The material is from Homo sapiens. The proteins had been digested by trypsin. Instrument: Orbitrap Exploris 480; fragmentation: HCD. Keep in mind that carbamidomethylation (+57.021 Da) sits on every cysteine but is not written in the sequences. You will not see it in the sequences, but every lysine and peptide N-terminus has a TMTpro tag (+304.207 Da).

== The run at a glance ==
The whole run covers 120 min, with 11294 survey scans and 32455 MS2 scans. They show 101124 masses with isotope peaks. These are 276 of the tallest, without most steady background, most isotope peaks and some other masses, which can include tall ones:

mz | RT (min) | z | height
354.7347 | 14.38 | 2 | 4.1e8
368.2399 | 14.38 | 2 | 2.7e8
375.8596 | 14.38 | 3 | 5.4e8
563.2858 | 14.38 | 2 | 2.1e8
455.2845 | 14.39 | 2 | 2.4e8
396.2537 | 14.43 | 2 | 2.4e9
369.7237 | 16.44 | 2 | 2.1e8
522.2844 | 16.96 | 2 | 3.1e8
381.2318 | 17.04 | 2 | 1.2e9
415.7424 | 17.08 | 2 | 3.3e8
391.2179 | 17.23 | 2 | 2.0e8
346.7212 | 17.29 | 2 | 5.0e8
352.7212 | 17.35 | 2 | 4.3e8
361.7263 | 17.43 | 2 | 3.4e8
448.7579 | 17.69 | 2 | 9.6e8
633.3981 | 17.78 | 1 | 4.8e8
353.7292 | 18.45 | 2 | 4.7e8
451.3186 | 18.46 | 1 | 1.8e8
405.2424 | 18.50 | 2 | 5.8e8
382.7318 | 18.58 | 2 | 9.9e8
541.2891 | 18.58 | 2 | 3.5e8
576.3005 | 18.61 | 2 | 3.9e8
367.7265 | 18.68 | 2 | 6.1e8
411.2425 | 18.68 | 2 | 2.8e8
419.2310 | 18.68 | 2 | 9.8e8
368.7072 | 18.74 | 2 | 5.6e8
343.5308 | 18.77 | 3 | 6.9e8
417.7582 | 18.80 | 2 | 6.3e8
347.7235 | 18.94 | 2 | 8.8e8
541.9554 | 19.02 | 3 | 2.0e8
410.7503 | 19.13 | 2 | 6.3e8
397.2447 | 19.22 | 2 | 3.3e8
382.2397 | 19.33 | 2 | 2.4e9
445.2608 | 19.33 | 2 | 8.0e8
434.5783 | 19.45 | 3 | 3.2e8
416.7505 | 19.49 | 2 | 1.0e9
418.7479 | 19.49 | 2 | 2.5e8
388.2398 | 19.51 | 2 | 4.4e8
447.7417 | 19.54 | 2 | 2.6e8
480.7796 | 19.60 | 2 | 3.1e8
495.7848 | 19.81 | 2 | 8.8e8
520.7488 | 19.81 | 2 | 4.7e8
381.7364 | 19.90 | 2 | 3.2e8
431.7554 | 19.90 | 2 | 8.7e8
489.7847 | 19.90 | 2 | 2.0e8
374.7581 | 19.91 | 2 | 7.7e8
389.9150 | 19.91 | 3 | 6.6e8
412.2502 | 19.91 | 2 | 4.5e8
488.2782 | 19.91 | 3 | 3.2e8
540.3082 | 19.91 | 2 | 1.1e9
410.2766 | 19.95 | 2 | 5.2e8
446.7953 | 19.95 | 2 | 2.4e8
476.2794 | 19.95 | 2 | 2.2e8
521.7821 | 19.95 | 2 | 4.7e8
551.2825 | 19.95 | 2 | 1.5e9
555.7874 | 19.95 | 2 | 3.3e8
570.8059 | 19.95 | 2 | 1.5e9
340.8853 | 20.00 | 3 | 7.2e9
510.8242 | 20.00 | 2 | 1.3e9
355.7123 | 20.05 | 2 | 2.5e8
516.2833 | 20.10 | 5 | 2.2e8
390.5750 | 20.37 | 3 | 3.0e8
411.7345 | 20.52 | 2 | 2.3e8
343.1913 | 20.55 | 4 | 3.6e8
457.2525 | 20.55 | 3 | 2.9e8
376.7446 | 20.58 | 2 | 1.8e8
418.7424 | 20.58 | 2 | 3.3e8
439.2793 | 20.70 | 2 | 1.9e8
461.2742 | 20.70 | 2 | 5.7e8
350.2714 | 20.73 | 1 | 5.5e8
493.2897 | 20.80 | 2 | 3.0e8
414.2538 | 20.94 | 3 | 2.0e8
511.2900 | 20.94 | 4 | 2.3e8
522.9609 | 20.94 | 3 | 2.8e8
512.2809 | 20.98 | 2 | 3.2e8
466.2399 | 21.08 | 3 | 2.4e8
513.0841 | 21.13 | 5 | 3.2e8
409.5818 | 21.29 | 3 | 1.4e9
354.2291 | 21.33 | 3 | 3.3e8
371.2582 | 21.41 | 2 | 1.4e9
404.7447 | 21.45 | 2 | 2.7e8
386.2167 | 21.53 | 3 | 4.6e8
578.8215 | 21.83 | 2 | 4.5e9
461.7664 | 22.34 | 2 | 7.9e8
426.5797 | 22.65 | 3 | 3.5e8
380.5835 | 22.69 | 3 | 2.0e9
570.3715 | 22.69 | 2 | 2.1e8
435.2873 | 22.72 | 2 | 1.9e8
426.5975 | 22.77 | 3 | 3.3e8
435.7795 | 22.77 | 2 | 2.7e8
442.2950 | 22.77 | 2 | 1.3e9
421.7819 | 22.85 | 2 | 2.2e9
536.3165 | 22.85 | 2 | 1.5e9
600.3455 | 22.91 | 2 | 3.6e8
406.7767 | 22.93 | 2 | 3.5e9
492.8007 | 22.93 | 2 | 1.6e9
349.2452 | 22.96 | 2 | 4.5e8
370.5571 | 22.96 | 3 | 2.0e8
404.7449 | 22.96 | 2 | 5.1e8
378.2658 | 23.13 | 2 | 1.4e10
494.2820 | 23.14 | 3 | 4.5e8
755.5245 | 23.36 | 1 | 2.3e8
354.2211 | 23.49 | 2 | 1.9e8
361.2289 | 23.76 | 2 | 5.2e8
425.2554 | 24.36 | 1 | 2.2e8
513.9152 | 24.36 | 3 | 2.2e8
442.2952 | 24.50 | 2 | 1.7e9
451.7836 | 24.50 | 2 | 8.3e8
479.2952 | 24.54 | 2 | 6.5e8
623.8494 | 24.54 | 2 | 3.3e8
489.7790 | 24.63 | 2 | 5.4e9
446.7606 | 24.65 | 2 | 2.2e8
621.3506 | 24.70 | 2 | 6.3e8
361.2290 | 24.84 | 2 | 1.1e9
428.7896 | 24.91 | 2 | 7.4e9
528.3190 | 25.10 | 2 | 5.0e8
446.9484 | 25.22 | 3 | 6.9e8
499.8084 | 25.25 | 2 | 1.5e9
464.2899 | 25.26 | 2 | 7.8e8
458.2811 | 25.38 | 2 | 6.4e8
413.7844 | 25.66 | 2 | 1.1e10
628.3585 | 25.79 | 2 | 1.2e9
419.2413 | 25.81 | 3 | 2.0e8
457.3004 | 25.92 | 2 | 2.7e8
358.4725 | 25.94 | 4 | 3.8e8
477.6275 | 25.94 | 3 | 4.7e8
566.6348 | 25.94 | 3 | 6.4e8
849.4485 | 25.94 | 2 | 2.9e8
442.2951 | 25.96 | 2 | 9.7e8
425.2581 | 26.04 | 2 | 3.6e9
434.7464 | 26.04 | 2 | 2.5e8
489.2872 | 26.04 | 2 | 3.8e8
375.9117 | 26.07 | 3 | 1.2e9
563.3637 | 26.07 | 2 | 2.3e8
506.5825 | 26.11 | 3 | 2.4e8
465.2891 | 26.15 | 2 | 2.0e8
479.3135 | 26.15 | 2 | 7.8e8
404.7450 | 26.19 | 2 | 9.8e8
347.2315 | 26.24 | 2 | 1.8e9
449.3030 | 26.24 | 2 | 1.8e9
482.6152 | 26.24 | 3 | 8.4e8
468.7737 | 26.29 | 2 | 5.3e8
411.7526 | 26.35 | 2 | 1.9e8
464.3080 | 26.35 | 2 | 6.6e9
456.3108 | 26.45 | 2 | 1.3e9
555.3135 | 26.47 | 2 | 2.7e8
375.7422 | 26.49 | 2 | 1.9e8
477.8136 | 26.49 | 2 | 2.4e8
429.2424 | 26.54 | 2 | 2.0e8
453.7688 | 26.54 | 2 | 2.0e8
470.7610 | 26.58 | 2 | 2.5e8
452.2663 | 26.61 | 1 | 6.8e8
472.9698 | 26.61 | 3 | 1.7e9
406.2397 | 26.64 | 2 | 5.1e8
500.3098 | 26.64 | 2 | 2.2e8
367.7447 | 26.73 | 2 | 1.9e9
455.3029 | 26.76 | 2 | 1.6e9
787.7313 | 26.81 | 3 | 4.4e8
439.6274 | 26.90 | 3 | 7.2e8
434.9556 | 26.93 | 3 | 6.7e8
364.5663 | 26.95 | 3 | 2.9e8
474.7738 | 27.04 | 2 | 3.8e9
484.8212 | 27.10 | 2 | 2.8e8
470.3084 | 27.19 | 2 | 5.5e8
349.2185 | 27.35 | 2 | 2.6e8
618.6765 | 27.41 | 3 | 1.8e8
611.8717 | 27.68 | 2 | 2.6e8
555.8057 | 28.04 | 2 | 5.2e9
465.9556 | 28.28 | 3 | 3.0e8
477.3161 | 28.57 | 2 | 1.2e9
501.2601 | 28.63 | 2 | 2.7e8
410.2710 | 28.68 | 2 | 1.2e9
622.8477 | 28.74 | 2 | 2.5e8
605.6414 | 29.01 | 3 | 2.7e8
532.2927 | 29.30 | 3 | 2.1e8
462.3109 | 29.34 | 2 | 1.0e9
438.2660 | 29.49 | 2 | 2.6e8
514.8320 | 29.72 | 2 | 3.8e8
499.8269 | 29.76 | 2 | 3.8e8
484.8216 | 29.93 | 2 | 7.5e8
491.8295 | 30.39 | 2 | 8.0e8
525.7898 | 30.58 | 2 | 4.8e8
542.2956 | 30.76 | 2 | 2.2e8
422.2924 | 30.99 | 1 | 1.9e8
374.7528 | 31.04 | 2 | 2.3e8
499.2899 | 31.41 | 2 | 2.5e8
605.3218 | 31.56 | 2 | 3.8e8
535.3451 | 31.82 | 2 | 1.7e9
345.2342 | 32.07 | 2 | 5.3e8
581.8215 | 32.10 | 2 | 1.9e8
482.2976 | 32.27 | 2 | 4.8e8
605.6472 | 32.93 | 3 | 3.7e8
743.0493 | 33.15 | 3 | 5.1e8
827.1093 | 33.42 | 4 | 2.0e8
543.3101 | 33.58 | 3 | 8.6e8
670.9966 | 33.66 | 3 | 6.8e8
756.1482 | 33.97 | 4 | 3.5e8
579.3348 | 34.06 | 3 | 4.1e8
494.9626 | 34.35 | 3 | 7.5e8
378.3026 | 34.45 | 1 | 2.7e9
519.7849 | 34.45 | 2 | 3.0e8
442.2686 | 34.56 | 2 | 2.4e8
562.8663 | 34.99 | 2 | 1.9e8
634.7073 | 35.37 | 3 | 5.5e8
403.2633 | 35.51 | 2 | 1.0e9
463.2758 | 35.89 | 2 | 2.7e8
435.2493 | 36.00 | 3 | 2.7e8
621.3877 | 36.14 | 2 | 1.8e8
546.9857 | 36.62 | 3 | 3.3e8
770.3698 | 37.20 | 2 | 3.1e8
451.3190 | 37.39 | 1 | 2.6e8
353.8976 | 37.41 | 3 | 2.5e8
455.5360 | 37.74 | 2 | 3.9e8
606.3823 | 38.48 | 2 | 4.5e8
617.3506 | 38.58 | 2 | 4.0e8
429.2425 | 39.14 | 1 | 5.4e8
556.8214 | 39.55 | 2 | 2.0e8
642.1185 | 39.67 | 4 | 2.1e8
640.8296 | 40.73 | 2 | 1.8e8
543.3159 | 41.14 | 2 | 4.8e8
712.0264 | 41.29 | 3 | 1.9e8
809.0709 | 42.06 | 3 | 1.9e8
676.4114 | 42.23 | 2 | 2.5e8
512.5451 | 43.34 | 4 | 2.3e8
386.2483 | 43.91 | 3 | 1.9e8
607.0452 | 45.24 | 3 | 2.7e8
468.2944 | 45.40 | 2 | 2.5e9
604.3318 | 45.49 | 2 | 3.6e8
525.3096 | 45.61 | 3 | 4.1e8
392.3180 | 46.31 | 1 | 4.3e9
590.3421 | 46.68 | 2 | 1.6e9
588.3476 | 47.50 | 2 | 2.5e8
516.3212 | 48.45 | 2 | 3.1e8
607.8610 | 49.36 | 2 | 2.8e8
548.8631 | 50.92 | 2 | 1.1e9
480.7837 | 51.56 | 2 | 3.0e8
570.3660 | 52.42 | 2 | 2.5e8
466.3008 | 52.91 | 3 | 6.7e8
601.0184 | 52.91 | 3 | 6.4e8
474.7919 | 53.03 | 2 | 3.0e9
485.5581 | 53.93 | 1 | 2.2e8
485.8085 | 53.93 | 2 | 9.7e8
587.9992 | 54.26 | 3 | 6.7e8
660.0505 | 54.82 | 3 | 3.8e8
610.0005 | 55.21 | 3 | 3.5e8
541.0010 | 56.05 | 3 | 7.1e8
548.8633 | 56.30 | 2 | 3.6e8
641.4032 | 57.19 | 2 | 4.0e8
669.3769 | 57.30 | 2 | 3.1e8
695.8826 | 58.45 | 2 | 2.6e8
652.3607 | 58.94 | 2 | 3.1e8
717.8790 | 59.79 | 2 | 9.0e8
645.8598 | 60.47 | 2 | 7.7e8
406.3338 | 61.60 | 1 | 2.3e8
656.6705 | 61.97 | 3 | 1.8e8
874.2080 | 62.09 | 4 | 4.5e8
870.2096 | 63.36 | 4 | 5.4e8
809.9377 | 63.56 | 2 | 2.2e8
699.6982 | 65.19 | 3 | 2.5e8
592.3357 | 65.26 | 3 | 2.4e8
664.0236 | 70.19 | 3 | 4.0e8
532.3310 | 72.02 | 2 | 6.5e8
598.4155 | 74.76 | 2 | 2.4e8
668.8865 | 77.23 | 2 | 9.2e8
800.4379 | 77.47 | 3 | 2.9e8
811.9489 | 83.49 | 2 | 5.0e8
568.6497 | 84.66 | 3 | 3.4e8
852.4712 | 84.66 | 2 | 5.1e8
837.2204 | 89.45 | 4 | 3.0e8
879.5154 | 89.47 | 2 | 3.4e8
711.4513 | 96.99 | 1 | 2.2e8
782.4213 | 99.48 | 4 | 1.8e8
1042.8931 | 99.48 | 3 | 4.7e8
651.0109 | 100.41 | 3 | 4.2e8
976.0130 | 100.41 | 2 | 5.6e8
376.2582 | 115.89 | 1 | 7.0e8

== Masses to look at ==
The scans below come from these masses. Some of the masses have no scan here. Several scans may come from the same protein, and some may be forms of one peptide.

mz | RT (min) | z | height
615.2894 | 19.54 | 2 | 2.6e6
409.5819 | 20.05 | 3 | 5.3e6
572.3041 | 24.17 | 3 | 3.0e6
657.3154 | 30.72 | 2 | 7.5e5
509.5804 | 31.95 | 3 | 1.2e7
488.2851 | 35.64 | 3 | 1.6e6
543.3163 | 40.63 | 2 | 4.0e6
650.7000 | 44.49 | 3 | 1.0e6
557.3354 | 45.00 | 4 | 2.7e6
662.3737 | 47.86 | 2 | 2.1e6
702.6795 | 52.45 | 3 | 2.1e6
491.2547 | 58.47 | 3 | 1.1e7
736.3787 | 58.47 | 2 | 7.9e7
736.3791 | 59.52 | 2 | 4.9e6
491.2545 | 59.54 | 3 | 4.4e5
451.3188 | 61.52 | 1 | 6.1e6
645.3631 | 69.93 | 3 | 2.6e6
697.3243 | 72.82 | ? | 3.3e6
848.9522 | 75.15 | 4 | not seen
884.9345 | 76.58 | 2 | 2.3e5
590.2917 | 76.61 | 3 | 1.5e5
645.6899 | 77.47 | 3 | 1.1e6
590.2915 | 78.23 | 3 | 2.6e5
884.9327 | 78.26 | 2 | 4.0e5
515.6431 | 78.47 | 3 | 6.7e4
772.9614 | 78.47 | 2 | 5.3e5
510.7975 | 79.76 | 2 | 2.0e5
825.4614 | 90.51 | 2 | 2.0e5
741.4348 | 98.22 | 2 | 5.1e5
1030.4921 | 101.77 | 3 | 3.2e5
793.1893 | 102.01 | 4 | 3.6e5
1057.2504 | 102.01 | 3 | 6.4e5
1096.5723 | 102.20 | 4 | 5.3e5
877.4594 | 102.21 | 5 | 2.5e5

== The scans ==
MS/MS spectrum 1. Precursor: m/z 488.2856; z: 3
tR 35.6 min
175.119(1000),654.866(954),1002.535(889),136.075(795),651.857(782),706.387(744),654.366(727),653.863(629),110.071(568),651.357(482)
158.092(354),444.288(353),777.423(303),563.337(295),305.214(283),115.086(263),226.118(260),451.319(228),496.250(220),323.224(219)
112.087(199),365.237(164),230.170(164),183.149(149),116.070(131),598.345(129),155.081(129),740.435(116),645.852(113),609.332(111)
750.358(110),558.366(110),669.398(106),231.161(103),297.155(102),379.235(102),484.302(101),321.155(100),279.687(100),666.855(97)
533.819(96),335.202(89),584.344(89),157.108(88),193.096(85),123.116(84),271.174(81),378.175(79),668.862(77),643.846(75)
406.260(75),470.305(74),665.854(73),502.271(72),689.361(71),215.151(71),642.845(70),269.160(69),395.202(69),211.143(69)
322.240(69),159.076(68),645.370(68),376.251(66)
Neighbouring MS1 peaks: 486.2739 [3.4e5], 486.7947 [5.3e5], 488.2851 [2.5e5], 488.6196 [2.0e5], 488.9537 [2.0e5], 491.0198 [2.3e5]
Fragment matches:
175.119 → y1 +R
395.202 → y3 +GY
496.250 → y4 +T
609.332 → y5 +I
706.387 → y6 +P
777.423 → y7 +A
1002.535 → y9 +PQ
231.161 → b1++ +R
558.366 → b2 +P
279.687 → b2++
379.235 → b4++ +QA
484.302 → b6++ +PI
563.337 → b8++ +TG
157.108 → y1-H2O
158.092 → y1-NH3
321.155 → y2-NH3
378.175 → y3-NH3
689.361 → y6-NH3
271.174 → b2-NH3++
669.398 → b3-NH3
335.202 → b3-NH3++
740.435 → b4-NH3
159.076 → int. TG
183.149 → int. PI-CO
211.143 → int. PI
226.118 → int. PQ
297.155 → int. PQA
112.087 → imm. R-NH3
136.075 → imm. Y
305.214 → tag ion
Suggested sequence: RPQAPITGYR, 99%

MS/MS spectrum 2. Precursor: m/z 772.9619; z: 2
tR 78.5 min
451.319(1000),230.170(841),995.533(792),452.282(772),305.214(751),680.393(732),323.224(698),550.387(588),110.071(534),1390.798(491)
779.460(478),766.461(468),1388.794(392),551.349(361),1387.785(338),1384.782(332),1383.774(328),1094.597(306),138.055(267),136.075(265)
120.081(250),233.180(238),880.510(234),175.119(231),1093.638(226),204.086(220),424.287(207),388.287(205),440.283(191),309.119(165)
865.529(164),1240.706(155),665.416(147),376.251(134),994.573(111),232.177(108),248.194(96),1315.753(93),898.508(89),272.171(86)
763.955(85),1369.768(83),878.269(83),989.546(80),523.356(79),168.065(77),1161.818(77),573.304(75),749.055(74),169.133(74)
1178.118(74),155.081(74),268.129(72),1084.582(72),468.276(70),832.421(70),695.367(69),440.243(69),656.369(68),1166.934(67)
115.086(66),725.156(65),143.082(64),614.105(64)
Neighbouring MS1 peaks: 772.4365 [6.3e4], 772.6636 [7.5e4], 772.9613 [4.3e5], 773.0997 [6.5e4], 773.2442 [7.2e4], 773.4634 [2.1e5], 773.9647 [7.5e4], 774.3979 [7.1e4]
Fragment matches:
451.319 → y1 +K
550.387 → y2 +V
665.416 → y3 +D
766.461 → y4 +T
865.529 → y5 +V
994.573 → y6 +E
1093.638 → y7 +V
452.282 → b1 +F
551.349 → b2 +V
680.393 → b3 +E
779.460 → b4 +V
880.510 → b5 +T
995.533 → b6 +D
1094.597 → b7 +V
424.287 → a1
523.356 → a2
763.955 → precursor-H2O++
120.081 → imm. F
305.214 → tag ion
Suggested sequence: FVEVTDVK, 99%

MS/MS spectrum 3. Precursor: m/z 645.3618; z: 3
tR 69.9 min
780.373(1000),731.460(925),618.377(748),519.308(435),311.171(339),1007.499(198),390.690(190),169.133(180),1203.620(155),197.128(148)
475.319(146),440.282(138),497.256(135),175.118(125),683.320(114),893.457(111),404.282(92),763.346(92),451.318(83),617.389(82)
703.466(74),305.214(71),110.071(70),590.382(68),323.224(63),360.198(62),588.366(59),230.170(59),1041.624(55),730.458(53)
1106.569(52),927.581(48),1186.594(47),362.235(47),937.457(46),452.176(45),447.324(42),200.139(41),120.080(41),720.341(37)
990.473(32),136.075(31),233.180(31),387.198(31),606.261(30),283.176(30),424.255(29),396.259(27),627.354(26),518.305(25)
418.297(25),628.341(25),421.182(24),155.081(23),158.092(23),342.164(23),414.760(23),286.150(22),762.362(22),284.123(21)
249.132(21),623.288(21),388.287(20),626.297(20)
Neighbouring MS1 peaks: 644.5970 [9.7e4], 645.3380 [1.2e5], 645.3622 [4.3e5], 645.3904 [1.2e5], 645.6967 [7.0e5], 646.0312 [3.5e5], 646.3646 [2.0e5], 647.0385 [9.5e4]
Fragment matches:
175.118 → y1 +R
360.198 → y3 +GQ
497.256 → y4 +H
249.132 → y4++
626.297 → y5 +E
683.320 → y6 +G
342.164 → y6++
780.373 → y7 +P
390.690 → y7++
893.457 → y8 +L
1007.499 → y9 +N
1106.569 → y10 +V
1203.620 → y11 +P
404.282 → b1 +V
519.308 → b2 +D
618.377 → b3 +V
731.460 → b4 +I
927.581 → b6 +PV
1041.624 → b7 +N
158.092 → y1-NH3
286.150 → y2-NH3
762.362 → y7-H2O
763.346 → y7-NH3
990.473 → y9-NH3
1186.594 → y11-NH3
590.382 → a3
703.466 → a4
155.081 → int. PG
169.133 → int. PV-CO
197.128 → int. PV
284.123 → int. PGE
311.171 → int. PVN
421.182 → int. PGEH
424.255 → int. IPVN
606.261 → int. PGEHGQ
110.071 → imm. H
305.214 → tag ion
Suggested sequence: VDVIPVNLPGEHGQR, 99%

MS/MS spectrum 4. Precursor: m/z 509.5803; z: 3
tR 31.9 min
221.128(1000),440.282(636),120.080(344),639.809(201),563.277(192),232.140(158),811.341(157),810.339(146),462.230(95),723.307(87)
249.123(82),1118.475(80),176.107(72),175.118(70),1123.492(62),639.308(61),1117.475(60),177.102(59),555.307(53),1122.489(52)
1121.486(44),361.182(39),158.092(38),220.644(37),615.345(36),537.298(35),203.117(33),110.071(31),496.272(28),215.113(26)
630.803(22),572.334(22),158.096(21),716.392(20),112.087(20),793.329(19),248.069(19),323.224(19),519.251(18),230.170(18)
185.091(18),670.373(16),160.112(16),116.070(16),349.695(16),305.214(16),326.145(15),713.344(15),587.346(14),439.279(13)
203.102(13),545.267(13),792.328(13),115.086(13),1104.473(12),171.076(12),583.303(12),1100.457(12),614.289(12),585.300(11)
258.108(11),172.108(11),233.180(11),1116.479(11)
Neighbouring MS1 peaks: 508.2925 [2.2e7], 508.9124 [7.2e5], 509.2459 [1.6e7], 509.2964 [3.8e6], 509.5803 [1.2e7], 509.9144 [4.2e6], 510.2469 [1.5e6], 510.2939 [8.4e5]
Fragment matches:
175.118 → y1 +R
232.140 → y2 +G
361.182 → y3 +E
462.230 → y4 +T
563.277 → y5 +T
723.307 → y6 +C
810.339 → y7 +S
716.392 → b3 +TFY
158.092 → y1-NH3
215.113 → y2-NH3
545.267 → y5-H2O
792.328 → y7-H2O
112.087 → imm. R-NH3
120.080 → imm. F
305.214 → tag ion
793.329 → y7-H2O 13C
811.341 → y7 13C
Suggested sequence: TFYSCTTEGR isolated at M+1, 99%

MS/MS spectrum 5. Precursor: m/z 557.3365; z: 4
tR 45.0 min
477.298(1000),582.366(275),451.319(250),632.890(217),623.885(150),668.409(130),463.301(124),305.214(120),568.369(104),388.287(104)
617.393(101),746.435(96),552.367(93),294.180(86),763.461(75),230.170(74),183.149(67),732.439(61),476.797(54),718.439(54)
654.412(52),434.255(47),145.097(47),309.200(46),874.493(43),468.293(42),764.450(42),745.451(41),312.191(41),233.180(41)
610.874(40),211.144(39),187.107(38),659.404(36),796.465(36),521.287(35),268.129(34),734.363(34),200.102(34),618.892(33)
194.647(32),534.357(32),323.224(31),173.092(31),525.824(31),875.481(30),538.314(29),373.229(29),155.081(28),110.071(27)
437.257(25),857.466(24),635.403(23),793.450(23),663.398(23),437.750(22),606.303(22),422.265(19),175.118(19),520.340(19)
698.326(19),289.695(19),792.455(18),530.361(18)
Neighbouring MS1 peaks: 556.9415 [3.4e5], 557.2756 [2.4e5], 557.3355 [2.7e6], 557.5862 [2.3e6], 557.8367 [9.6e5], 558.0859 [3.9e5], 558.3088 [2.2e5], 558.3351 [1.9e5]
Fragment matches:
451.319 → y1 +K
552.367 → y2 +T
635.403 → y3 +T(-h2o)
763.461 → y4 +Q
434.255 → b1 +E
521.287 → b2 +S
477.298 → b3++ +K
525.824 → b4++ +P
582.366 → b5++ +L
632.890 → b6++ +T
668.409 → b7++ +A
732.439 → b8++ +Q
796.465 → b9++ +Q
534.357 → y2-H2O
617.393 → y3-H2O
309.200 → y3-H2O++
745.451 → y4-H2O
746.435 → y4-NH3
373.229 → y4-H2O++
874.493 → y5-NH3
437.257 → y5-H2O++
437.750 → y5-NH3++
468.293 → b3-H2O++
623.885 → b6-H2O++
659.404 → b7-H2O++
145.097 → int. TA-CO
155.081 → int. TA-H2O
173.092 → int. TA
183.149 → int. PL-CO
200.102 → int. AQ
211.144 → int. PL
294.180 → int. PLT-H2O
312.191 → int. PLT
520.340 → int. SK
530.361 → int. KP
305.214 → tag ion
Suggested sequence: ESKPLTAQQT(-h2o)TK, 80%; else ESKPLTAQQTT(-h2o)K, 10%
The doubt is over which residue is modified.

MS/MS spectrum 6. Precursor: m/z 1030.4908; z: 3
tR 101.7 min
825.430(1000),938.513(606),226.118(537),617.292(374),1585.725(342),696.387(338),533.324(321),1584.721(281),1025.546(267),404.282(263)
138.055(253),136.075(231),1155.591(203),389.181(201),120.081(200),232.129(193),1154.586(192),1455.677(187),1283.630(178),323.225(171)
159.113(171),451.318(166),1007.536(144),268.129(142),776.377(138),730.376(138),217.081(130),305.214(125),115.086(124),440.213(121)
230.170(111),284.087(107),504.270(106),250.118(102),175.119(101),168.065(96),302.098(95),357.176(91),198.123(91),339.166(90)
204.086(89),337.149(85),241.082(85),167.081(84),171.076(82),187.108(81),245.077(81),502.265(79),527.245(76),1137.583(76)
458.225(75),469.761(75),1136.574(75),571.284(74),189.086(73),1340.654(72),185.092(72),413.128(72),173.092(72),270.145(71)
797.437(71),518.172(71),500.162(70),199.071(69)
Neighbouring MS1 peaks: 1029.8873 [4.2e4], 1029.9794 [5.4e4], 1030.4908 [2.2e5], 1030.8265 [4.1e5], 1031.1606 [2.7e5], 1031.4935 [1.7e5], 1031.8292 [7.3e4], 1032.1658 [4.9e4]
Fragment matches:
232.129 → y2 +VN
776.377 → y8
404.282 → b1 +V
533.324 → b2 +E
696.387 → b3 +Y
825.430 → b4 +E
938.513 → b5 +L
1025.546 → b6 +S
1154.586 → b7 +E
1283.630 → b8 +E
1340.654 → b9 +G
1455.677 → b10 +D
1584.721 → b11 +E
1007.536 → b6-H2O
1136.574 → b7-H2O
797.437 → a4
159.113 → int. SV-CO
167.081 → int. PS-H2O
171.076 → int. ST-H2O
173.092 → int. TA
185.092 → int. PS
187.108 → int. SV
189.086 → int. ST
198.123 → int. PQ-CO
199.071 → int. SE-H2O
217.081 → int. SE
226.118 → int. PQ
245.077 → int. DE
284.087 → int. EGD-H2O
302.098 → int. EGD
357.176 → int. PSTA
389.181 → int. PQY
458.225 → int. PSTAT
502.265 → int. PQYL
617.292 → int. PQYLD
730.376 → int. PQYLDL
136.075 → imm. Y
305.214 → tag ion
1137.583 → b7-H2O 13C
1155.591 → b7 13C
1585.725 → b11 13C
Suggested sequence: VEYELSEEGDEPQYLDLPSTATSVN, 99%

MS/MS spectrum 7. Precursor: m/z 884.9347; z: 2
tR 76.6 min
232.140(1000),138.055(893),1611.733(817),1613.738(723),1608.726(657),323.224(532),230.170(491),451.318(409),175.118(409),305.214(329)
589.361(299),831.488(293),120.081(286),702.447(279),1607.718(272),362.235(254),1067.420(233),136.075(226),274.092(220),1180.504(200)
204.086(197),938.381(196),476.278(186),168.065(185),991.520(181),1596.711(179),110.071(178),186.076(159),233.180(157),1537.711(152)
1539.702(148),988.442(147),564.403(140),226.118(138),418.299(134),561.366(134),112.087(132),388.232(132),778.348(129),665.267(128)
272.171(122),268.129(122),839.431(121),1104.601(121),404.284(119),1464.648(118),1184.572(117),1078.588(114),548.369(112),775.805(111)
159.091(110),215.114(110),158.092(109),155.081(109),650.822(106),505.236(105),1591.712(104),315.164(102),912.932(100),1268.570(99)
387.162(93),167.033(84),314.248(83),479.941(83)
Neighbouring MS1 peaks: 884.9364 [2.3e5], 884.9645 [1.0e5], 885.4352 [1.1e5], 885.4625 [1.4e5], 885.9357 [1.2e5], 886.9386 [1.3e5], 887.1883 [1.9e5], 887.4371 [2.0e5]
Fragment matches:
175.118 → y1 +R
232.140 → y2 +G
505.236 → y5 +TGN(deam)
665.267 → y6 +C
778.348 → y7 +I
938.381 → y8 +C
1067.420 → y9 +Q(deam)
1180.504 → y10 +L
362.235 → b1 +G
476.278 → b2 +N
589.361 → b3 +L
702.447 → b4 +L
831.488 → b5 +Q(deam)
991.520 → b6 +C
1104.601 → b7 +I
158.092 → y1-NH3
215.114 → y2-NH3
387.162 → y4-NH3
561.366 → a3
112.087 → imm. R-NH3
305.214 → tag ion
Suggested sequence: GNLLQ(deam)CICTGN(deam)GR, 99%

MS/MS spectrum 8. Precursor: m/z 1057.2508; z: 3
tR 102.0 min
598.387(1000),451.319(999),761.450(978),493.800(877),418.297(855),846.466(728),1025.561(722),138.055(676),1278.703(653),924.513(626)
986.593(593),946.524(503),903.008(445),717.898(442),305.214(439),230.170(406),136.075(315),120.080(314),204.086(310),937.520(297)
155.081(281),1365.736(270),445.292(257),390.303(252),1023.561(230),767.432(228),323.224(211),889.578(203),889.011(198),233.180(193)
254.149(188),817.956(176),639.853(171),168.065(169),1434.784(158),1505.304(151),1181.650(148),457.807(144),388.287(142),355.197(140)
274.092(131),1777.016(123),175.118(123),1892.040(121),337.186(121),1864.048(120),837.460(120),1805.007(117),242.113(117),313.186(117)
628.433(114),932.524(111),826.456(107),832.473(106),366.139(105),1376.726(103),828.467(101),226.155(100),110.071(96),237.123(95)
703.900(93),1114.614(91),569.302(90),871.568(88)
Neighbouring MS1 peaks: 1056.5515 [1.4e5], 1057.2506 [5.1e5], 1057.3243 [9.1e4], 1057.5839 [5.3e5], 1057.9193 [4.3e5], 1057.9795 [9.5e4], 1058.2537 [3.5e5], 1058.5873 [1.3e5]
Fragment matches:
451.319 → y1 +K
598.387 → y2 +F
761.450 → y3 +Y
924.513 → y4 +Y
1025.561 → y5 +T
1181.650 → y7 +GV
1278.703 → y8 +P
639.853 → y8++
1365.736 → y9 +S
1376.726 → y22++
418.297 → b1 +L
628.433 → b3 +PI
871.568 → b5 +SR
986.593 → b6 +N(deam)
493.800 → b6++
1434.784 → b10
717.898 → b10++
767.432 → b11++ +V
817.956 → b12++ +T
846.466 → b13++ +G
1805.007 → b14 +L
903.008 → b14++
1892.040 → b15 +S
946.524 → b15++
1023.561 → b17++ +PG
837.460 → b13-H2O++
937.520 → b15-H2O++
1114.614 → b19-H2O++
390.303 → a1
1777.016 → a14
1864.048 → a15
155.081 → int. PG
242.113 → int. SPG
254.149 → int. PGV
355.197 → int. GLSP
569.302 → int. PISRN(deam)
120.080 → imm. F
136.075 → imm. Y
305.214 → tag ion
Suggested sequence: LPISRN(deam)TFAEVTGLSPGVTYYFK, 99%

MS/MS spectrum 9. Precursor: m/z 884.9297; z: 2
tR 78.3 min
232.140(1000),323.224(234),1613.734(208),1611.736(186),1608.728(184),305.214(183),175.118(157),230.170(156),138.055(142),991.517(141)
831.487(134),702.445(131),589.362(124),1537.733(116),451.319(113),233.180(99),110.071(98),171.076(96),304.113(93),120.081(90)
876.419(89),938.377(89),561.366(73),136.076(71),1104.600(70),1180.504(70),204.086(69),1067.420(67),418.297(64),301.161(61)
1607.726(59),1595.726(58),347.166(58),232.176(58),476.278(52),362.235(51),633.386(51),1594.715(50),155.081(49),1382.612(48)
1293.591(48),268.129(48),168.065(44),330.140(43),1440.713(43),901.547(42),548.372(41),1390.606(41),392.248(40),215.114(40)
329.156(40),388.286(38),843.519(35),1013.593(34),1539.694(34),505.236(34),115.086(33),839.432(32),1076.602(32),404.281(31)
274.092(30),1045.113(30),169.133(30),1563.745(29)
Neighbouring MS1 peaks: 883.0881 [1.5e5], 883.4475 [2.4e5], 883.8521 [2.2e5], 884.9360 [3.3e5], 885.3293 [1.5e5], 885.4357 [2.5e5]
Same precursor as scan 7, but 2 min later. Recurring here: that scan's b6, b7, y1, y2, y5, y8, y9 and y10.
Fragment matches:
175.118 → y1 +R
232.140 → y2 +G
347.166 → y3 +N(deam)
505.236 → y5 +TG
938.377 → y8 +CIC
1067.420 → y9 +Q(deam)
1180.504 → y10 +L
1293.591 → y11 +L
362.235 → b1 +G
476.278 → b2 +N
589.362 → b3 +L
702.445 → b4 +L
831.487 → b5 +Q(deam)
991.517 → b6 +C
1104.600 → b7 +I
1537.733 → b11
215.114 → y2-NH3
329.156 → y3-H2O
330.140 → y3-NH3
1390.606 → y12-NH3
561.366 → a3
1076.602 → a7
876.419 → precursor-NH3++
305.214 → tag ion
Suggested sequence: GNLLQ(deam)CICTGN(deam)GR, 99%

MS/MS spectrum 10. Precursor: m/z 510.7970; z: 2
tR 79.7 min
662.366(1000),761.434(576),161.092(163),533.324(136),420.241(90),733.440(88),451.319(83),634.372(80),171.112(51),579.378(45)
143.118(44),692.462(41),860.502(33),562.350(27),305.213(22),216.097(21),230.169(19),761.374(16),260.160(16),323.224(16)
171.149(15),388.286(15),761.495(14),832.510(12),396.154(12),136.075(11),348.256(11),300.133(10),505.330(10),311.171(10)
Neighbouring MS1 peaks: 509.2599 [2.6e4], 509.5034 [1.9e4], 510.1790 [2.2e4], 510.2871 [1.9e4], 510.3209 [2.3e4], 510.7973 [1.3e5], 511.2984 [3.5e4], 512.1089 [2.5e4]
Fragment matches:
161.092 → y2 +AA
260.160 → y3 +V
420.241 → b1 +D
533.324 → b2 +L
662.366 → b3 +E
761.434 → b4 +V
860.502 → b5 +V
505.330 → a2
634.372 → a3
733.440 → a4
832.510 → a5
143.118 → int. VA-CO
171.112 → int. VA
305.213 → tag ion
Suggested sequence: DLEVVAA, 95%

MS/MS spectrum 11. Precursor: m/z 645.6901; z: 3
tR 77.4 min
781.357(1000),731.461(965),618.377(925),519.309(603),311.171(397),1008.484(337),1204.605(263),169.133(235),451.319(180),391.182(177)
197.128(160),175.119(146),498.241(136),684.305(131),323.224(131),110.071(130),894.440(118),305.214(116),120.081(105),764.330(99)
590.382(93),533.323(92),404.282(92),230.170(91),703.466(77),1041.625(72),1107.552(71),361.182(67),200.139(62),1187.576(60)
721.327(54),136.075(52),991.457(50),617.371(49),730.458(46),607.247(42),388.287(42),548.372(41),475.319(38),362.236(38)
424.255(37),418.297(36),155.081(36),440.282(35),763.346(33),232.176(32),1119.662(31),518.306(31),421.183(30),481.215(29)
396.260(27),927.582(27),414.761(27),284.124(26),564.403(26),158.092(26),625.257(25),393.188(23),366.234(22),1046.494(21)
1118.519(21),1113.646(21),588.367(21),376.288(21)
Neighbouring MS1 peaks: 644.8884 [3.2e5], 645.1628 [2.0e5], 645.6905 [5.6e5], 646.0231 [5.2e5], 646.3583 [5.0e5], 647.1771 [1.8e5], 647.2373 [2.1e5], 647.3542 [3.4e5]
Against scan 3, this peptide measures about 0.98 Da heavier. Recurring here: scan 3's b1, b2, b3, b4, b6, b7 and y1. Shifted by that mass, divided by the ion's charge: scan 3's y3 to 361.182, y4 to 498.241, y6 to 684.305, y7 to 781.357, y7++ to 391.182.
Fragment matches:
175.119 → y1 +R
361.182 → y3 +GQ(deam)
498.241 → y4 +H
684.305 → y6 +GE
781.357 → y7 +P
391.182 → y7++
894.440 → y8 +L
1008.484 → y9 +N
1107.552 → y10 +V
1204.605 → y11 +P
404.282 → b1 +V
519.309 → b2 +D
618.377 → b3 +V
731.461 → b4 +I
927.582 → b6 +PV
1041.625 → b7 +N
158.092 → y1-NH3
481.215 → y4-NH3
763.346 → y7-H2O
764.330 → y7-NH3
991.457 → y9-NH3
1187.576 → y11-NH3
376.288 → a1
590.382 → a3
703.466 → a4
155.081 → int. PG
169.133 → int. PV-CO
197.128 → int. PV
284.124 → int. PGE
311.171 → int. PVN
421.183 → int. PGEH
424.255 → int. IPVN
607.247 → int. PGEHGQ(deam)
110.071 → imm. H
305.214 → tag ion
Suggested sequence: VDVIPVNLPGEHGQ(deam)R, 98%

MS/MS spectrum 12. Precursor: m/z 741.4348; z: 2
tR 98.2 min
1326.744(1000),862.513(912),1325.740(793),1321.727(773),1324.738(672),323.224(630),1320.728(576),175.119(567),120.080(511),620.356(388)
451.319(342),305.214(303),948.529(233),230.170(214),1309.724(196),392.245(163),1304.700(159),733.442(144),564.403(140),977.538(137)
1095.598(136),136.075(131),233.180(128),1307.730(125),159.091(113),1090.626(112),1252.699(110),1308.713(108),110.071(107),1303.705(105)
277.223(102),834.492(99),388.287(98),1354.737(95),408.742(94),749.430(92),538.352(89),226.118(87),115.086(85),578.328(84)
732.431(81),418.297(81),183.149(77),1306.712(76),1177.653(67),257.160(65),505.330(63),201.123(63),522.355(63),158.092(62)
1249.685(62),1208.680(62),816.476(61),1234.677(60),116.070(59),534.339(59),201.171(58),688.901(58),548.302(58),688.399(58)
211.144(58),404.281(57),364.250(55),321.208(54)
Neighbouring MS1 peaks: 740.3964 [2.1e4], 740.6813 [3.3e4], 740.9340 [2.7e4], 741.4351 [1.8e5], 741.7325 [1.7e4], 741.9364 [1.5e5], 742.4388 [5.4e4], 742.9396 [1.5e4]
Fragment matches:
175.119 → y1 +R
534.339 → y4 +FLV
749.430 → y6 +TN
862.513 → y7 +L
977.538 → y8 +D
1090.626 → y9 +I
392.245 → b1 +S
505.330 → b2 +I
620.356 → b3 +D
733.442 → b4 +L
834.492 → b5 +T
948.529 → b6 +N
1095.598 → b7 +F
1208.680 → b8 +L
158.092 → y1-NH3
257.160 → y2-NH3
816.476 → b5-H2O
364.250 → a1
732.431 → precursor-H2O++
120.080 → imm. F
305.214 → tag ion
Suggested sequence: SIDLTNFLVR, 99%

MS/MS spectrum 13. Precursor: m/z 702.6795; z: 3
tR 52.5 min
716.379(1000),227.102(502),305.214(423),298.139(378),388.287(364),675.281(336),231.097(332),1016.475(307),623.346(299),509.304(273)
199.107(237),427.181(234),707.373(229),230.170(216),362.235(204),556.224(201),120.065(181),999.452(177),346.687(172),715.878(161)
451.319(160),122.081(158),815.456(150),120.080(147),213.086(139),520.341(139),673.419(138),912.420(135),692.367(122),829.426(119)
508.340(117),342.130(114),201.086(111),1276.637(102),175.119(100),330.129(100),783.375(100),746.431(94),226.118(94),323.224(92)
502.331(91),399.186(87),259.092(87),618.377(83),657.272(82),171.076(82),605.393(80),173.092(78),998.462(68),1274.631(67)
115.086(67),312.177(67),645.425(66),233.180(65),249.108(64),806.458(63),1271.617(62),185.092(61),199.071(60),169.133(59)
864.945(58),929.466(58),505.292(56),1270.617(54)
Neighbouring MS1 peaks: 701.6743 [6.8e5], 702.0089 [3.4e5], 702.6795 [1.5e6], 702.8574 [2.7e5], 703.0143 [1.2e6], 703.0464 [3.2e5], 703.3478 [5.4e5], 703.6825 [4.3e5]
Fragment matches:
120.065 → y1 +T
249.108 → y2 +E
675.281 → y6
362.235 → b1 +G
509.304 → b2 +F
623.346 → b3 +N
783.375 → b4 +C
912.420 → b5 +E
999.452 → b6 +S
716.379 → b7++ +K
829.426 → b9++ +PE
864.945 → b10++ +A
929.466 → b11++ +E
231.097 → y2-H2O
657.272 → y6-H2O
707.373 → b7-H2O++
298.139 → int. PEA
330.129 → int. EAE
427.181 → int. PEAE
556.224 → int. PEAEE
746.431 → int. ESKP
120.080 → imm. F
305.214 → tag ion
Suggested sequence: GFNCESKPEAEET, 99%

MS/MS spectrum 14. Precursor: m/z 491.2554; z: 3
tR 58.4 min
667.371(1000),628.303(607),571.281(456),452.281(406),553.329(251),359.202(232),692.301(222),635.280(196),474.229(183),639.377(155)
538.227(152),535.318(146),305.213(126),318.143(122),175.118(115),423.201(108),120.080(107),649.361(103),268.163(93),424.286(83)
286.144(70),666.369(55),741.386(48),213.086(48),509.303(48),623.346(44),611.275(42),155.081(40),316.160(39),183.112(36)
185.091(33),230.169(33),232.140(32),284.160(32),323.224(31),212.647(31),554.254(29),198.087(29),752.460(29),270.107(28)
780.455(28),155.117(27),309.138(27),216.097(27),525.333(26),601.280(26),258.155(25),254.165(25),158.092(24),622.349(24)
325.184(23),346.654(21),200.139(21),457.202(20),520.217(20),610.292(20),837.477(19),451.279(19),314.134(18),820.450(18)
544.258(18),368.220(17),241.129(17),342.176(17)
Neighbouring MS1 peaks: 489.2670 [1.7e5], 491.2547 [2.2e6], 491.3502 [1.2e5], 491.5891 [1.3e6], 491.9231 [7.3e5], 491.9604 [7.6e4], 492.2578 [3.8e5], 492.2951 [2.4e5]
Fragment matches:
175.118 → y1 +R
423.201 → y3 +TM(ox)
538.227 → y4 +D
635.280 → y5 +P
318.143 → y5++
692.301 → y6 +G
346.654 → y6++
452.281 → b1 +F
553.329 → b2 +T
667.371 → b3 +N
780.455 → b4 +I
837.477 → b5 +G
158.092 → y1-NH3
258.155 → y2-CH4SO
359.202 → y3-CH4SO
474.229 → y4-CH4SO
520.217 → y4-H2O
571.281 → y5-CH4SO
286.144 → y5-CH4SO++
309.138 → y5-H2O++
628.303 → y6-CH4SO
741.386 → y7-CH4SO
535.318 → b2-H2O
649.361 → b3-H2O
820.450 → b5-NH3
424.286 → a1
525.333 → a2
639.377 → a3
752.460 → a4
155.081 → int. GP
185.091 → int. PD-CO
198.087 → int. TN-H2O
213.086 → int. PD
216.097 → int. TN
268.163 → int. IGP
270.107 → int. GPD
314.134 → int. PDT
120.080 → imm. F
305.213 → tag ion
Suggested sequence: FTNIGPDTM(ox)R, 99%

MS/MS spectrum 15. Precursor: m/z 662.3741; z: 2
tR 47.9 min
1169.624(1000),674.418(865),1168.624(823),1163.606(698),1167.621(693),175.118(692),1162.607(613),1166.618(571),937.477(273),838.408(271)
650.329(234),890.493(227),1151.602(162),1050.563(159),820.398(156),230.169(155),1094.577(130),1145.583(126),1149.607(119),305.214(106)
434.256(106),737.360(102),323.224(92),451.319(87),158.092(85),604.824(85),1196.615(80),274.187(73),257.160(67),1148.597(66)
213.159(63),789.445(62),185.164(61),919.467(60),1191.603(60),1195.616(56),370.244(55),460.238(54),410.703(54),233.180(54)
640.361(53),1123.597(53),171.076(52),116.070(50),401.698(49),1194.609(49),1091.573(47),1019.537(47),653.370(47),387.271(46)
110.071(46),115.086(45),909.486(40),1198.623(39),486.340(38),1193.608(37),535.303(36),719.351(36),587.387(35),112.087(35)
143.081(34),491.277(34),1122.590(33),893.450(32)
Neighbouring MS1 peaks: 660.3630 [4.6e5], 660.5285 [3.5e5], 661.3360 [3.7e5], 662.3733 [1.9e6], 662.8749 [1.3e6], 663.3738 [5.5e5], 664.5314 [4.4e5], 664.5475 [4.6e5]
Fragment matches:
175.118 → y1 +R
274.187 → y2 +V
387.271 → y3 +L
486.340 → y4 +V
587.387 → y5 +T
674.418 → y6 +S
789.445 → y7 +D
890.493 → y8 +T
434.256 → b1 +E
535.303 → b2 +T
650.329 → b3 +D
737.360 → b4 +S
838.408 → b5 +T
937.477 → b6 +V
1050.563 → b7 +L
158.092 → y1-NH3
257.160 → y2-NH3
370.244 → y3-NH3
719.351 → b4-H2O
820.398 → b5-H2O
919.467 → b6-H2O
909.486 → a6
653.370 → precursor-H2O++
112.087 → imm. R-NH3
305.214 → tag ion
Suggested sequence: ETDSTVLVR, 99%

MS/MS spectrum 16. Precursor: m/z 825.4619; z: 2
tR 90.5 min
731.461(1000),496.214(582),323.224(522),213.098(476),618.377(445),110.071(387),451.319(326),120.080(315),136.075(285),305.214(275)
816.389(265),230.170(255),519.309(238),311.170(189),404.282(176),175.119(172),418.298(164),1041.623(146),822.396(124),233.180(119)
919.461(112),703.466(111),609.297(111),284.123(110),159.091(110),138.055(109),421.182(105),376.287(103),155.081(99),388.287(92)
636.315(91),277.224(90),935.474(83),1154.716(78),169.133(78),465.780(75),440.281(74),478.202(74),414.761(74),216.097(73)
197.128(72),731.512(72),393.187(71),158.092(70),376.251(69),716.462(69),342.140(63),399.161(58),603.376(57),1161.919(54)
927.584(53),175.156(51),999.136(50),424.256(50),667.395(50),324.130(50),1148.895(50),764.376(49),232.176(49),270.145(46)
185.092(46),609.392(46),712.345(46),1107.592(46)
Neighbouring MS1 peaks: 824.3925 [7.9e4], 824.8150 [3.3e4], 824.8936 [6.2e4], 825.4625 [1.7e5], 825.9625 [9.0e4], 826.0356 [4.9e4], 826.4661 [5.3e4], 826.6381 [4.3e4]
Relative to scan 3, the neutral mass is about 284.15 Da lighter. Recurring here: scan 3's b1, b2, b3, b4, b6 and b7. Shifted by that mass: that scan's y4 to 213.098 (y2 here), y5 to 342.140 (y3 here), y6 to 399.161 (y4 here), y7 to 496.214 (y5 here), y8 to 609.297 (y6 here).
Fragment matches:
213.098 → y2 +HG
342.140 → y3 +E
399.161 → y4 +G
496.214 → y5 +P
609.297 → y6 +L
919.461 → y9 +PVN
404.282 → b1 +V
519.309 → b2 +D
618.377 → b3 +V
731.461 → b4 +I
927.584 → b6 +PV
1041.623 → b7 +N
1154.716 → b8 +L
324.130 → y3-H2O
478.202 → y5-H2O
376.287 → a1
703.466 → a4
155.081 → int. PG
169.133 → int. PV-CO
197.128 → int. PV
284.123 → int. PGE
311.170 → int. PVN
421.182 → int. PGEH
424.256 → int. IPVN
110.071 → imm. H
305.214 → tag ion
Suggested sequence: VDVIPVNLPGEHG, 99%

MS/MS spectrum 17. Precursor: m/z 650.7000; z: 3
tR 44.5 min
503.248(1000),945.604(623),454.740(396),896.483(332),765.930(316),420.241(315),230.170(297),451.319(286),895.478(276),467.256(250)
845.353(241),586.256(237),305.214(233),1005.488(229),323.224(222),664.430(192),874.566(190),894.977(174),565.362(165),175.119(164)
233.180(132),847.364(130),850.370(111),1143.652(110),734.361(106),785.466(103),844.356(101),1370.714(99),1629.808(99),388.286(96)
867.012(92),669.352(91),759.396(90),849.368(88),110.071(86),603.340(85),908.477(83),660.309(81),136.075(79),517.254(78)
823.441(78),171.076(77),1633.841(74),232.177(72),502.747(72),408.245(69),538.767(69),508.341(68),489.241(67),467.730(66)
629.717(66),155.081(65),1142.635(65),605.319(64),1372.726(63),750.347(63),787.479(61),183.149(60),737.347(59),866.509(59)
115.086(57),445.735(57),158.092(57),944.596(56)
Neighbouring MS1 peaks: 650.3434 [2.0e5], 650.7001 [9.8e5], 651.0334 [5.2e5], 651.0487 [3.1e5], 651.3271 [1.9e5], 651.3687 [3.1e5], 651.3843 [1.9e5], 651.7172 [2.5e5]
Fragment matches:
451.319 → y1 +K
565.362 → y2 +N
664.430 → y3 +V
874.566 → y5 +PI
945.604 → y6 +A
765.930 → y11++
420.241 → b1 +D
605.319 → b3 +GQ
734.361 → b4 +E
445.735 → b5++ +R
1005.488 → b6 +D
503.248 → b6++
538.767 → b7++ +A
305.214 → tag ion
Suggested sequence: DGQERDAPIVNK, 99%

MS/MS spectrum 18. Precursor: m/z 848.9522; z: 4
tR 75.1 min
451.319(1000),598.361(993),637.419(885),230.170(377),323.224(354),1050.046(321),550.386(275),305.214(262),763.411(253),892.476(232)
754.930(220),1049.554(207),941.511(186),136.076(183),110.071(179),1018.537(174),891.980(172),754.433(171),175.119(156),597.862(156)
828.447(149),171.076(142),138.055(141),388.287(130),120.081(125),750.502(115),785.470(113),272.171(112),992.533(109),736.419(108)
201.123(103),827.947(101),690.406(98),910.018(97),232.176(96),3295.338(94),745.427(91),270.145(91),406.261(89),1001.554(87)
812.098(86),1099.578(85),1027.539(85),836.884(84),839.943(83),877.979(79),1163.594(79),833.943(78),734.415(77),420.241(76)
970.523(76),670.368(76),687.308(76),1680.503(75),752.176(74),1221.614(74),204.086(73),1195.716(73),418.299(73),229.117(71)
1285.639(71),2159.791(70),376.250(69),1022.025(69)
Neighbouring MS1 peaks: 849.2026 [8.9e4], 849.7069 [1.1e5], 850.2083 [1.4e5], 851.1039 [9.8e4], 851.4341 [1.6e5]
Fragment matches:
451.319 → y1 +K
550.386 → y2 +V
637.419 → y3 +S
750.502 → y4 +I
406.261 → b1 +T
763.411 → b4 +EID
1195.716 → b5 +K
598.361 → b5++
690.406 → b7++ +PS
754.433 → b8++ +Q
827.947 → b9++ +M(ox)
892.476 → b10++ +Q(deam)
992.533 → b12++ +VT
1050.046 → b13++ +D
1099.578 → b14++ +V
1221.614 → b16++ +Q(deam)D
745.427 → b8-H2O++
201.123 → int. VT
229.117 → int. ID
305.214 → tag ion
754.930 → b8++ 13C
828.447 → b9++ 13C
Suggested sequence: TEIDKPSQM(ox)Q(deam)VTDVQ(deam)DNSISVK, 30%; else TEIDKPSQ(deam)M(ox)QVTDVQ(deam)DNSISVK, 20%; else TEIDKPSQM(ox)Q(deam)VTDVQDN(deam)SISVK, 15%; else TEIDKPSQ(deam)M(ox)QVTDVQDN(deam)SISVK, 10%
The doubt is over which residue is modified.

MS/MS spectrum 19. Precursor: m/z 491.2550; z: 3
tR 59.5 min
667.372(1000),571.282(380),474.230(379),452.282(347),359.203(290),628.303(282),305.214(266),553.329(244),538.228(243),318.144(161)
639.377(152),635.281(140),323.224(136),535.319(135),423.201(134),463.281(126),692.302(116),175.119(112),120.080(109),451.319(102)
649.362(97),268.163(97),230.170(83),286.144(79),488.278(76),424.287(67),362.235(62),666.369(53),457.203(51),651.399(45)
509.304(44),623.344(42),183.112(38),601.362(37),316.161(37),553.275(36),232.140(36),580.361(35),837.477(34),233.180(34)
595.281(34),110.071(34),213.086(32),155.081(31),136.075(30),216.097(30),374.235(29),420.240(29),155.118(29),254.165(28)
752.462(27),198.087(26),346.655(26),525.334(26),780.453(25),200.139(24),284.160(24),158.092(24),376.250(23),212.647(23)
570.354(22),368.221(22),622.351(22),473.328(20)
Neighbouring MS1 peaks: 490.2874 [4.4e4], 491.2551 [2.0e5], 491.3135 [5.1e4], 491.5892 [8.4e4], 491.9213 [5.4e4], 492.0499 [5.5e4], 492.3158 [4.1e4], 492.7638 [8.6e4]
Same precursor as scan 14. The peaks in common include that scan's b5, y1, y3, y4, y5, y5++, y6 and y6++.
Fragment matches:
175.119 → y1 +R
423.201 → y3 +TM(ox)
538.228 → y4 +D
635.281 → y5 +P
318.144 → y5++
692.302 → y6 +G
346.655 → y6++
452.282 → b1 +F
553.329 → b2 +T
667.372 → b3 +N
780.453 → b4 +I
837.477 → b5 +G
158.092 → y1-NH3
359.203 → y3-CH4SO
474.230 → y4-CH4SO
571.282 → y5-CH4SO
286.144 → y5-CH4SO++
628.303 → y6-CH4SO
535.319 → b2-H2O
649.362 → b3-H2O
424.287 → a1
525.334 → a2
639.377 → a3
752.462 → a4
155.081 → int. GP
198.087 → int. TN-H2O
213.086 → int. PD
216.097 → int. TN
268.163 → int. IGP
120.080 → imm. F
305.214 → tag ion
Suggested sequence: FTNIGPDTM(ox)R, 99%

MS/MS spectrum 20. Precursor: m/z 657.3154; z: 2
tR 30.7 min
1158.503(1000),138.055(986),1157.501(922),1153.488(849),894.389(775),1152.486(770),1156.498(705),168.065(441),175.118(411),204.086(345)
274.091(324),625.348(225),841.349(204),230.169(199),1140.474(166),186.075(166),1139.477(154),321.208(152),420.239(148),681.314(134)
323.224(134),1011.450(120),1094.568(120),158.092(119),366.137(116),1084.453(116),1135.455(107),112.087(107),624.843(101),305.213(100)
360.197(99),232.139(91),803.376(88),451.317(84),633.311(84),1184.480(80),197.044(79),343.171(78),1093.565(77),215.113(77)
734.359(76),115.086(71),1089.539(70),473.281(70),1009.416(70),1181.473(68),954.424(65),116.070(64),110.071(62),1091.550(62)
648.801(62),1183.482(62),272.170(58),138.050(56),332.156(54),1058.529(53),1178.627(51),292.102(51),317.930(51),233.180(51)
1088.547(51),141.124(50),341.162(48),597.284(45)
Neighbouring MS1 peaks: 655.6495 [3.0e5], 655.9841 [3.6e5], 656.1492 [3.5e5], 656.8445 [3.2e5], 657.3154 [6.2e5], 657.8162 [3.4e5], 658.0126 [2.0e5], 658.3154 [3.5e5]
Fragment matches:
175.118 → y1 +R
232.139 → y2 +G
360.197 → y4 +GA
473.281 → y5 +I
633.311 → y6 +C
734.359 → y7 +T
894.389 → y8 +C
420.239 → b1 +D
681.314 → b3 +CT
841.349 → b4 +C
954.424 → b5 +I
1011.450 → b6 +G
158.092 → y1-NH3
215.113 → y2-NH3
343.171 → y4-NH3
648.801 → precursor-NH3++
112.087 → imm. R-NH3
305.213 → tag ion
Suggested sequence: DCTCIGAGR, 99%

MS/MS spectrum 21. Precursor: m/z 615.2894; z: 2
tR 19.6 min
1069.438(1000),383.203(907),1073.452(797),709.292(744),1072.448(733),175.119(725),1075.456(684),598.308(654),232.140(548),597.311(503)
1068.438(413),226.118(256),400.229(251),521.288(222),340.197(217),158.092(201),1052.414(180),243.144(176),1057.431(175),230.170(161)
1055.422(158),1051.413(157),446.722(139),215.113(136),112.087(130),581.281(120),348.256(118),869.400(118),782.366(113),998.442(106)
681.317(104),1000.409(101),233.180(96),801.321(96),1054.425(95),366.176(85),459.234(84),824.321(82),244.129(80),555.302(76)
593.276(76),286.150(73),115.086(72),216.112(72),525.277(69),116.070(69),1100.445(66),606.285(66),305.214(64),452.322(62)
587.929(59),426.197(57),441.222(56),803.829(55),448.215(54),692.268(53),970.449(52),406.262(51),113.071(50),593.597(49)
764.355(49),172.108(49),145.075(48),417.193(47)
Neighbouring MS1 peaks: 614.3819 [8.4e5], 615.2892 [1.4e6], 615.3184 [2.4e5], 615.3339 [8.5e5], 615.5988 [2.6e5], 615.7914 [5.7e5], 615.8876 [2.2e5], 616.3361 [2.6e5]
Fragment matches:
175.119 → y1 +R
232.140 → y2 +G
448.215 → y4 +SE
709.292 → y6 +CT
824.321 → y7 +D
406.262 → b1 +T
521.288 → b2 +D
681.317 → b3 +C
782.366 → b4 +T
869.400 → b5 +S
998.442 → b6 +E
158.092 → y1-NH3
215.113 → y2-NH3
692.268 → y6-NH3
764.355 → b4-H2O
970.449 → a6
606.285 → precursor-H2O++
112.087 → imm. R-NH3
305.214 → tag ion
Suggested sequence: TDCTSEGR, 99%

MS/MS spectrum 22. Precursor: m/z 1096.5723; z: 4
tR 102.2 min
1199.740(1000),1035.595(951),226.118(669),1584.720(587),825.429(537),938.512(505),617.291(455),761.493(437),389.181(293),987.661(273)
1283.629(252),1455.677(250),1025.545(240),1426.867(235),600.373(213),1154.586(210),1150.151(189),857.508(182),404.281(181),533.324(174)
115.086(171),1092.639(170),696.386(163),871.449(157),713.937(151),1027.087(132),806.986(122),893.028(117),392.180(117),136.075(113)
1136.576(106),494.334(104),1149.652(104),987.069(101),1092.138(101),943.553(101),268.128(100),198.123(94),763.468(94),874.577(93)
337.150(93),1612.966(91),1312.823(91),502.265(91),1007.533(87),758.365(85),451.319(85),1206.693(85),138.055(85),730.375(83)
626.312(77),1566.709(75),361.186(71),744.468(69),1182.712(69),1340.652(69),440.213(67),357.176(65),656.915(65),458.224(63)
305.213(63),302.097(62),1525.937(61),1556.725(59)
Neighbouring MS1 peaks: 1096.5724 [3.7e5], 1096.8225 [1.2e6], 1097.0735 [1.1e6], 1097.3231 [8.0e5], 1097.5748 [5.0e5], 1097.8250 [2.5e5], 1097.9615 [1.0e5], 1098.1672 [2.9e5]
Against scan 6, this peptide measures about 1293.81 Da heavier. The peaks in common include scan 6's b4, b5, b6, b7, b8, b9, b10 and b11. Shifted by that mass: scan 6's y2 to 1525.937 (y11 here).
Fragment matches:
451.319 → y1 +K
761.493 → y4 +PGR
874.577 → y5 +L
987.661 → y6 +L
494.334 → y6++
1199.740 → y8 +PD
600.373 → y8++
1312.823 → y9 +I
656.915 → y9++
1426.867 → y10 +N
713.937 → y10++
1525.937 → y11 +V
763.468 → y11++
1612.966 → y12 +S
806.986 → y12++
857.508 → y13++ +T
893.028 → y14++ +A
943.553 → y15++ +T
987.069 → y16++ +S
1035.595 → y17++ +P
1092.138 → y18++ +L
1149.652 → y19++ +D
404.281 → b1 +V
533.324 → b2 +E
696.386 → b3 +Y
825.429 → b4 +E
938.512 → b5 +L
1025.545 → b6 +S
1154.586 → b7 +E
1283.629 → b8 +E
1340.652 → b9 +G
1455.677 → b10 +D
1584.720 → b11 +E
744.468 → y4-NH3
1182.712 → y8-NH3
1027.087 → y17-NH3++
1007.533 → b6-H2O
1136.576 → b7-H2O
1566.709 → b11-H2O
1556.725 → a11
198.123 → int. PQ-CO
226.118 → int. PQ
302.097 → int. EGD
357.176 → int. PSTA
389.181 → int. PQY
392.180 → int. YLD
440.213 → int. NIPD
458.224 → int. PSTAT
502.265 → int. PQYL
617.291 → int. PQYLD
730.375 → int. PQYLDL
136.075 → imm. Y
305.213 → tag ion
1092.639 → y18++ 13C
1150.151 → y19++ 13C
Suggested sequence: VEYELSEEGDEPQYLDLPSTATSVNIPDLLPGRK, 99%

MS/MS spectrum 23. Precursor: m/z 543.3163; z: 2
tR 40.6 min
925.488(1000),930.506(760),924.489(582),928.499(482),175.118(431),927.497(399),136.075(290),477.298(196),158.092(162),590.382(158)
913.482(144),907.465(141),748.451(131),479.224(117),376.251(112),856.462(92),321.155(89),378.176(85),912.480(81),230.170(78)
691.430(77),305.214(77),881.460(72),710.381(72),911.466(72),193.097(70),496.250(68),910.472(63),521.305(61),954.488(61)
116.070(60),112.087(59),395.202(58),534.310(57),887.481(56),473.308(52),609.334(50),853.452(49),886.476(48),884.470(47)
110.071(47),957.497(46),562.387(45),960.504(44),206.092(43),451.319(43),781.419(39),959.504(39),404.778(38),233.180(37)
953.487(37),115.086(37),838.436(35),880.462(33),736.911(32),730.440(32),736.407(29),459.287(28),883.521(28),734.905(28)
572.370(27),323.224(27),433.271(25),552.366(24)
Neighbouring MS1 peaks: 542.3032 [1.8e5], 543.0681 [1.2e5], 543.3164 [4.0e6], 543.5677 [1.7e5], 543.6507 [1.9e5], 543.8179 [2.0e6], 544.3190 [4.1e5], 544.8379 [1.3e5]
Fragment matches:
175.118 → y1 +R
395.202 → y3 +GY
496.250 → y4 +T
609.334 → y5 +I
710.381 → y6 +T
376.251 → b1 +A
477.298 → b2 +T
590.382 → b3 +I
691.430 → b4 +T
748.451 → b5 +G
158.092 → y1-NH3
321.155 → y2-NH3
378.176 → y3-NH3
479.224 → y4-NH3
459.287 → b2-H2O
572.370 → b3-H2O
730.440 → b5-H2O
562.387 → a3
534.310 → precursor-H2O++
112.087 → imm. R-NH3
136.075 → imm. Y
305.214 → tag ion
Suggested sequence: ATITGYR, 99%

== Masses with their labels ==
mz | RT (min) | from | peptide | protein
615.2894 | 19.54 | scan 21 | TDCTSEGR | FN1
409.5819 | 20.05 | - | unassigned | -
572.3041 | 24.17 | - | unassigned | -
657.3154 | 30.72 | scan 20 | DCTCIGAGR | FN1
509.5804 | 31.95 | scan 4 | TFYSCTTEGR isolated at M+1 | FN1
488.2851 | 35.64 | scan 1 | RPQAPITGYR | FN1
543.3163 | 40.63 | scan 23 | ATITGYR | FN1
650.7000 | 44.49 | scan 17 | DGQERDAPIVNK | FN1
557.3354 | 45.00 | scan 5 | ESKPLTAQQT(-h2o)TK (site uncertain) | FN1
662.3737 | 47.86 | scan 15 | ETDSTVLVR | FN1
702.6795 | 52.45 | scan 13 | GFNCESKPEAEET | FN1
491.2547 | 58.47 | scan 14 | FTNIGPDTM(ox)R | FN1
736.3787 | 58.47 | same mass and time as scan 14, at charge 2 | FTNIGPDTM(ox)R | FN1
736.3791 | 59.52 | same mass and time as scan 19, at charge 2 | FTNIGPDTM(ox)R | FN1
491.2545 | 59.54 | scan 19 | FTNIGPDTM(ox)R | FN1
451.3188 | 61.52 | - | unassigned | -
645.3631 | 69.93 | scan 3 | VDVIPVNLPGEHGQR | FN1
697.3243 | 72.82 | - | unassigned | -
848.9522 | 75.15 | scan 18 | TEIDKPSQM(ox)Q(deam)VTDVQ(deam)DNSISVK (only a guess) | FN1, if the peptide is right
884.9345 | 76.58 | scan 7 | GNLLQ(deam)CICTGN(deam)GR | FN1
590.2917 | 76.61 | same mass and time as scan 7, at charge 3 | GNLLQ(deam)CICTGN(deam)GR | FN1
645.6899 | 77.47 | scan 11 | VDVIPVNLPGEHGQ(deam)R | FN1
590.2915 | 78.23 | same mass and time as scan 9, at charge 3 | GNLLQ(deam)CICTGN(deam)GR | FN1
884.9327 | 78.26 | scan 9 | GNLLQ(deam)CICTGN(deam)GR | FN1
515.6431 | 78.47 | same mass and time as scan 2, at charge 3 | FVEVTDVK | FN1
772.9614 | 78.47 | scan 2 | FVEVTDVK | FN1
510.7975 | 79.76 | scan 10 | DLEVVAA | FN1
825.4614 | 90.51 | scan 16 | VDVIPVNLPGEHG | FN1
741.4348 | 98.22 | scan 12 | SIDLTNFLVR | FN1
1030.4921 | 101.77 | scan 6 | VEYELSEEGDEPQYLDLPSTATSVN | FN1
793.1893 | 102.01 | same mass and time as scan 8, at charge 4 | LPISRN(deam)TFAEVTGLSPGVTYYFK | FN1
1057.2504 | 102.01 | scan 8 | LPISRN(deam)TFAEVTGLSPGVTYYFK | FN1
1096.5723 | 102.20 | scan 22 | VEYELSEEGDEPQYLDLPSTATSVNIPDLLPGRK | FN1
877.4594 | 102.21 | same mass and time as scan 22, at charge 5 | VEYELSEEGDEPQYLDLPSTATSVNIPDLLPGRK | FN1

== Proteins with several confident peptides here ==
- Scans 1, 2, 3, 4, 5, 6, 7, 8, 9, 10, 11, 12, 13, 14, 15, 16, 17, 19, 20, 21, 22 and 23: 19 peptides of Fibronectin (FN1, P02751). These scans cover residues 84-96, 122-130, 253-265, 370-379, 432-439, 752-785, 833-842, 915-922, 939-976, 985-996, 1008-1016, 1158-1169, 1366-1375, 1383-1392, 1474-1480 and 1544-1550 of its 2477 residues. Scan 18 may belong here too.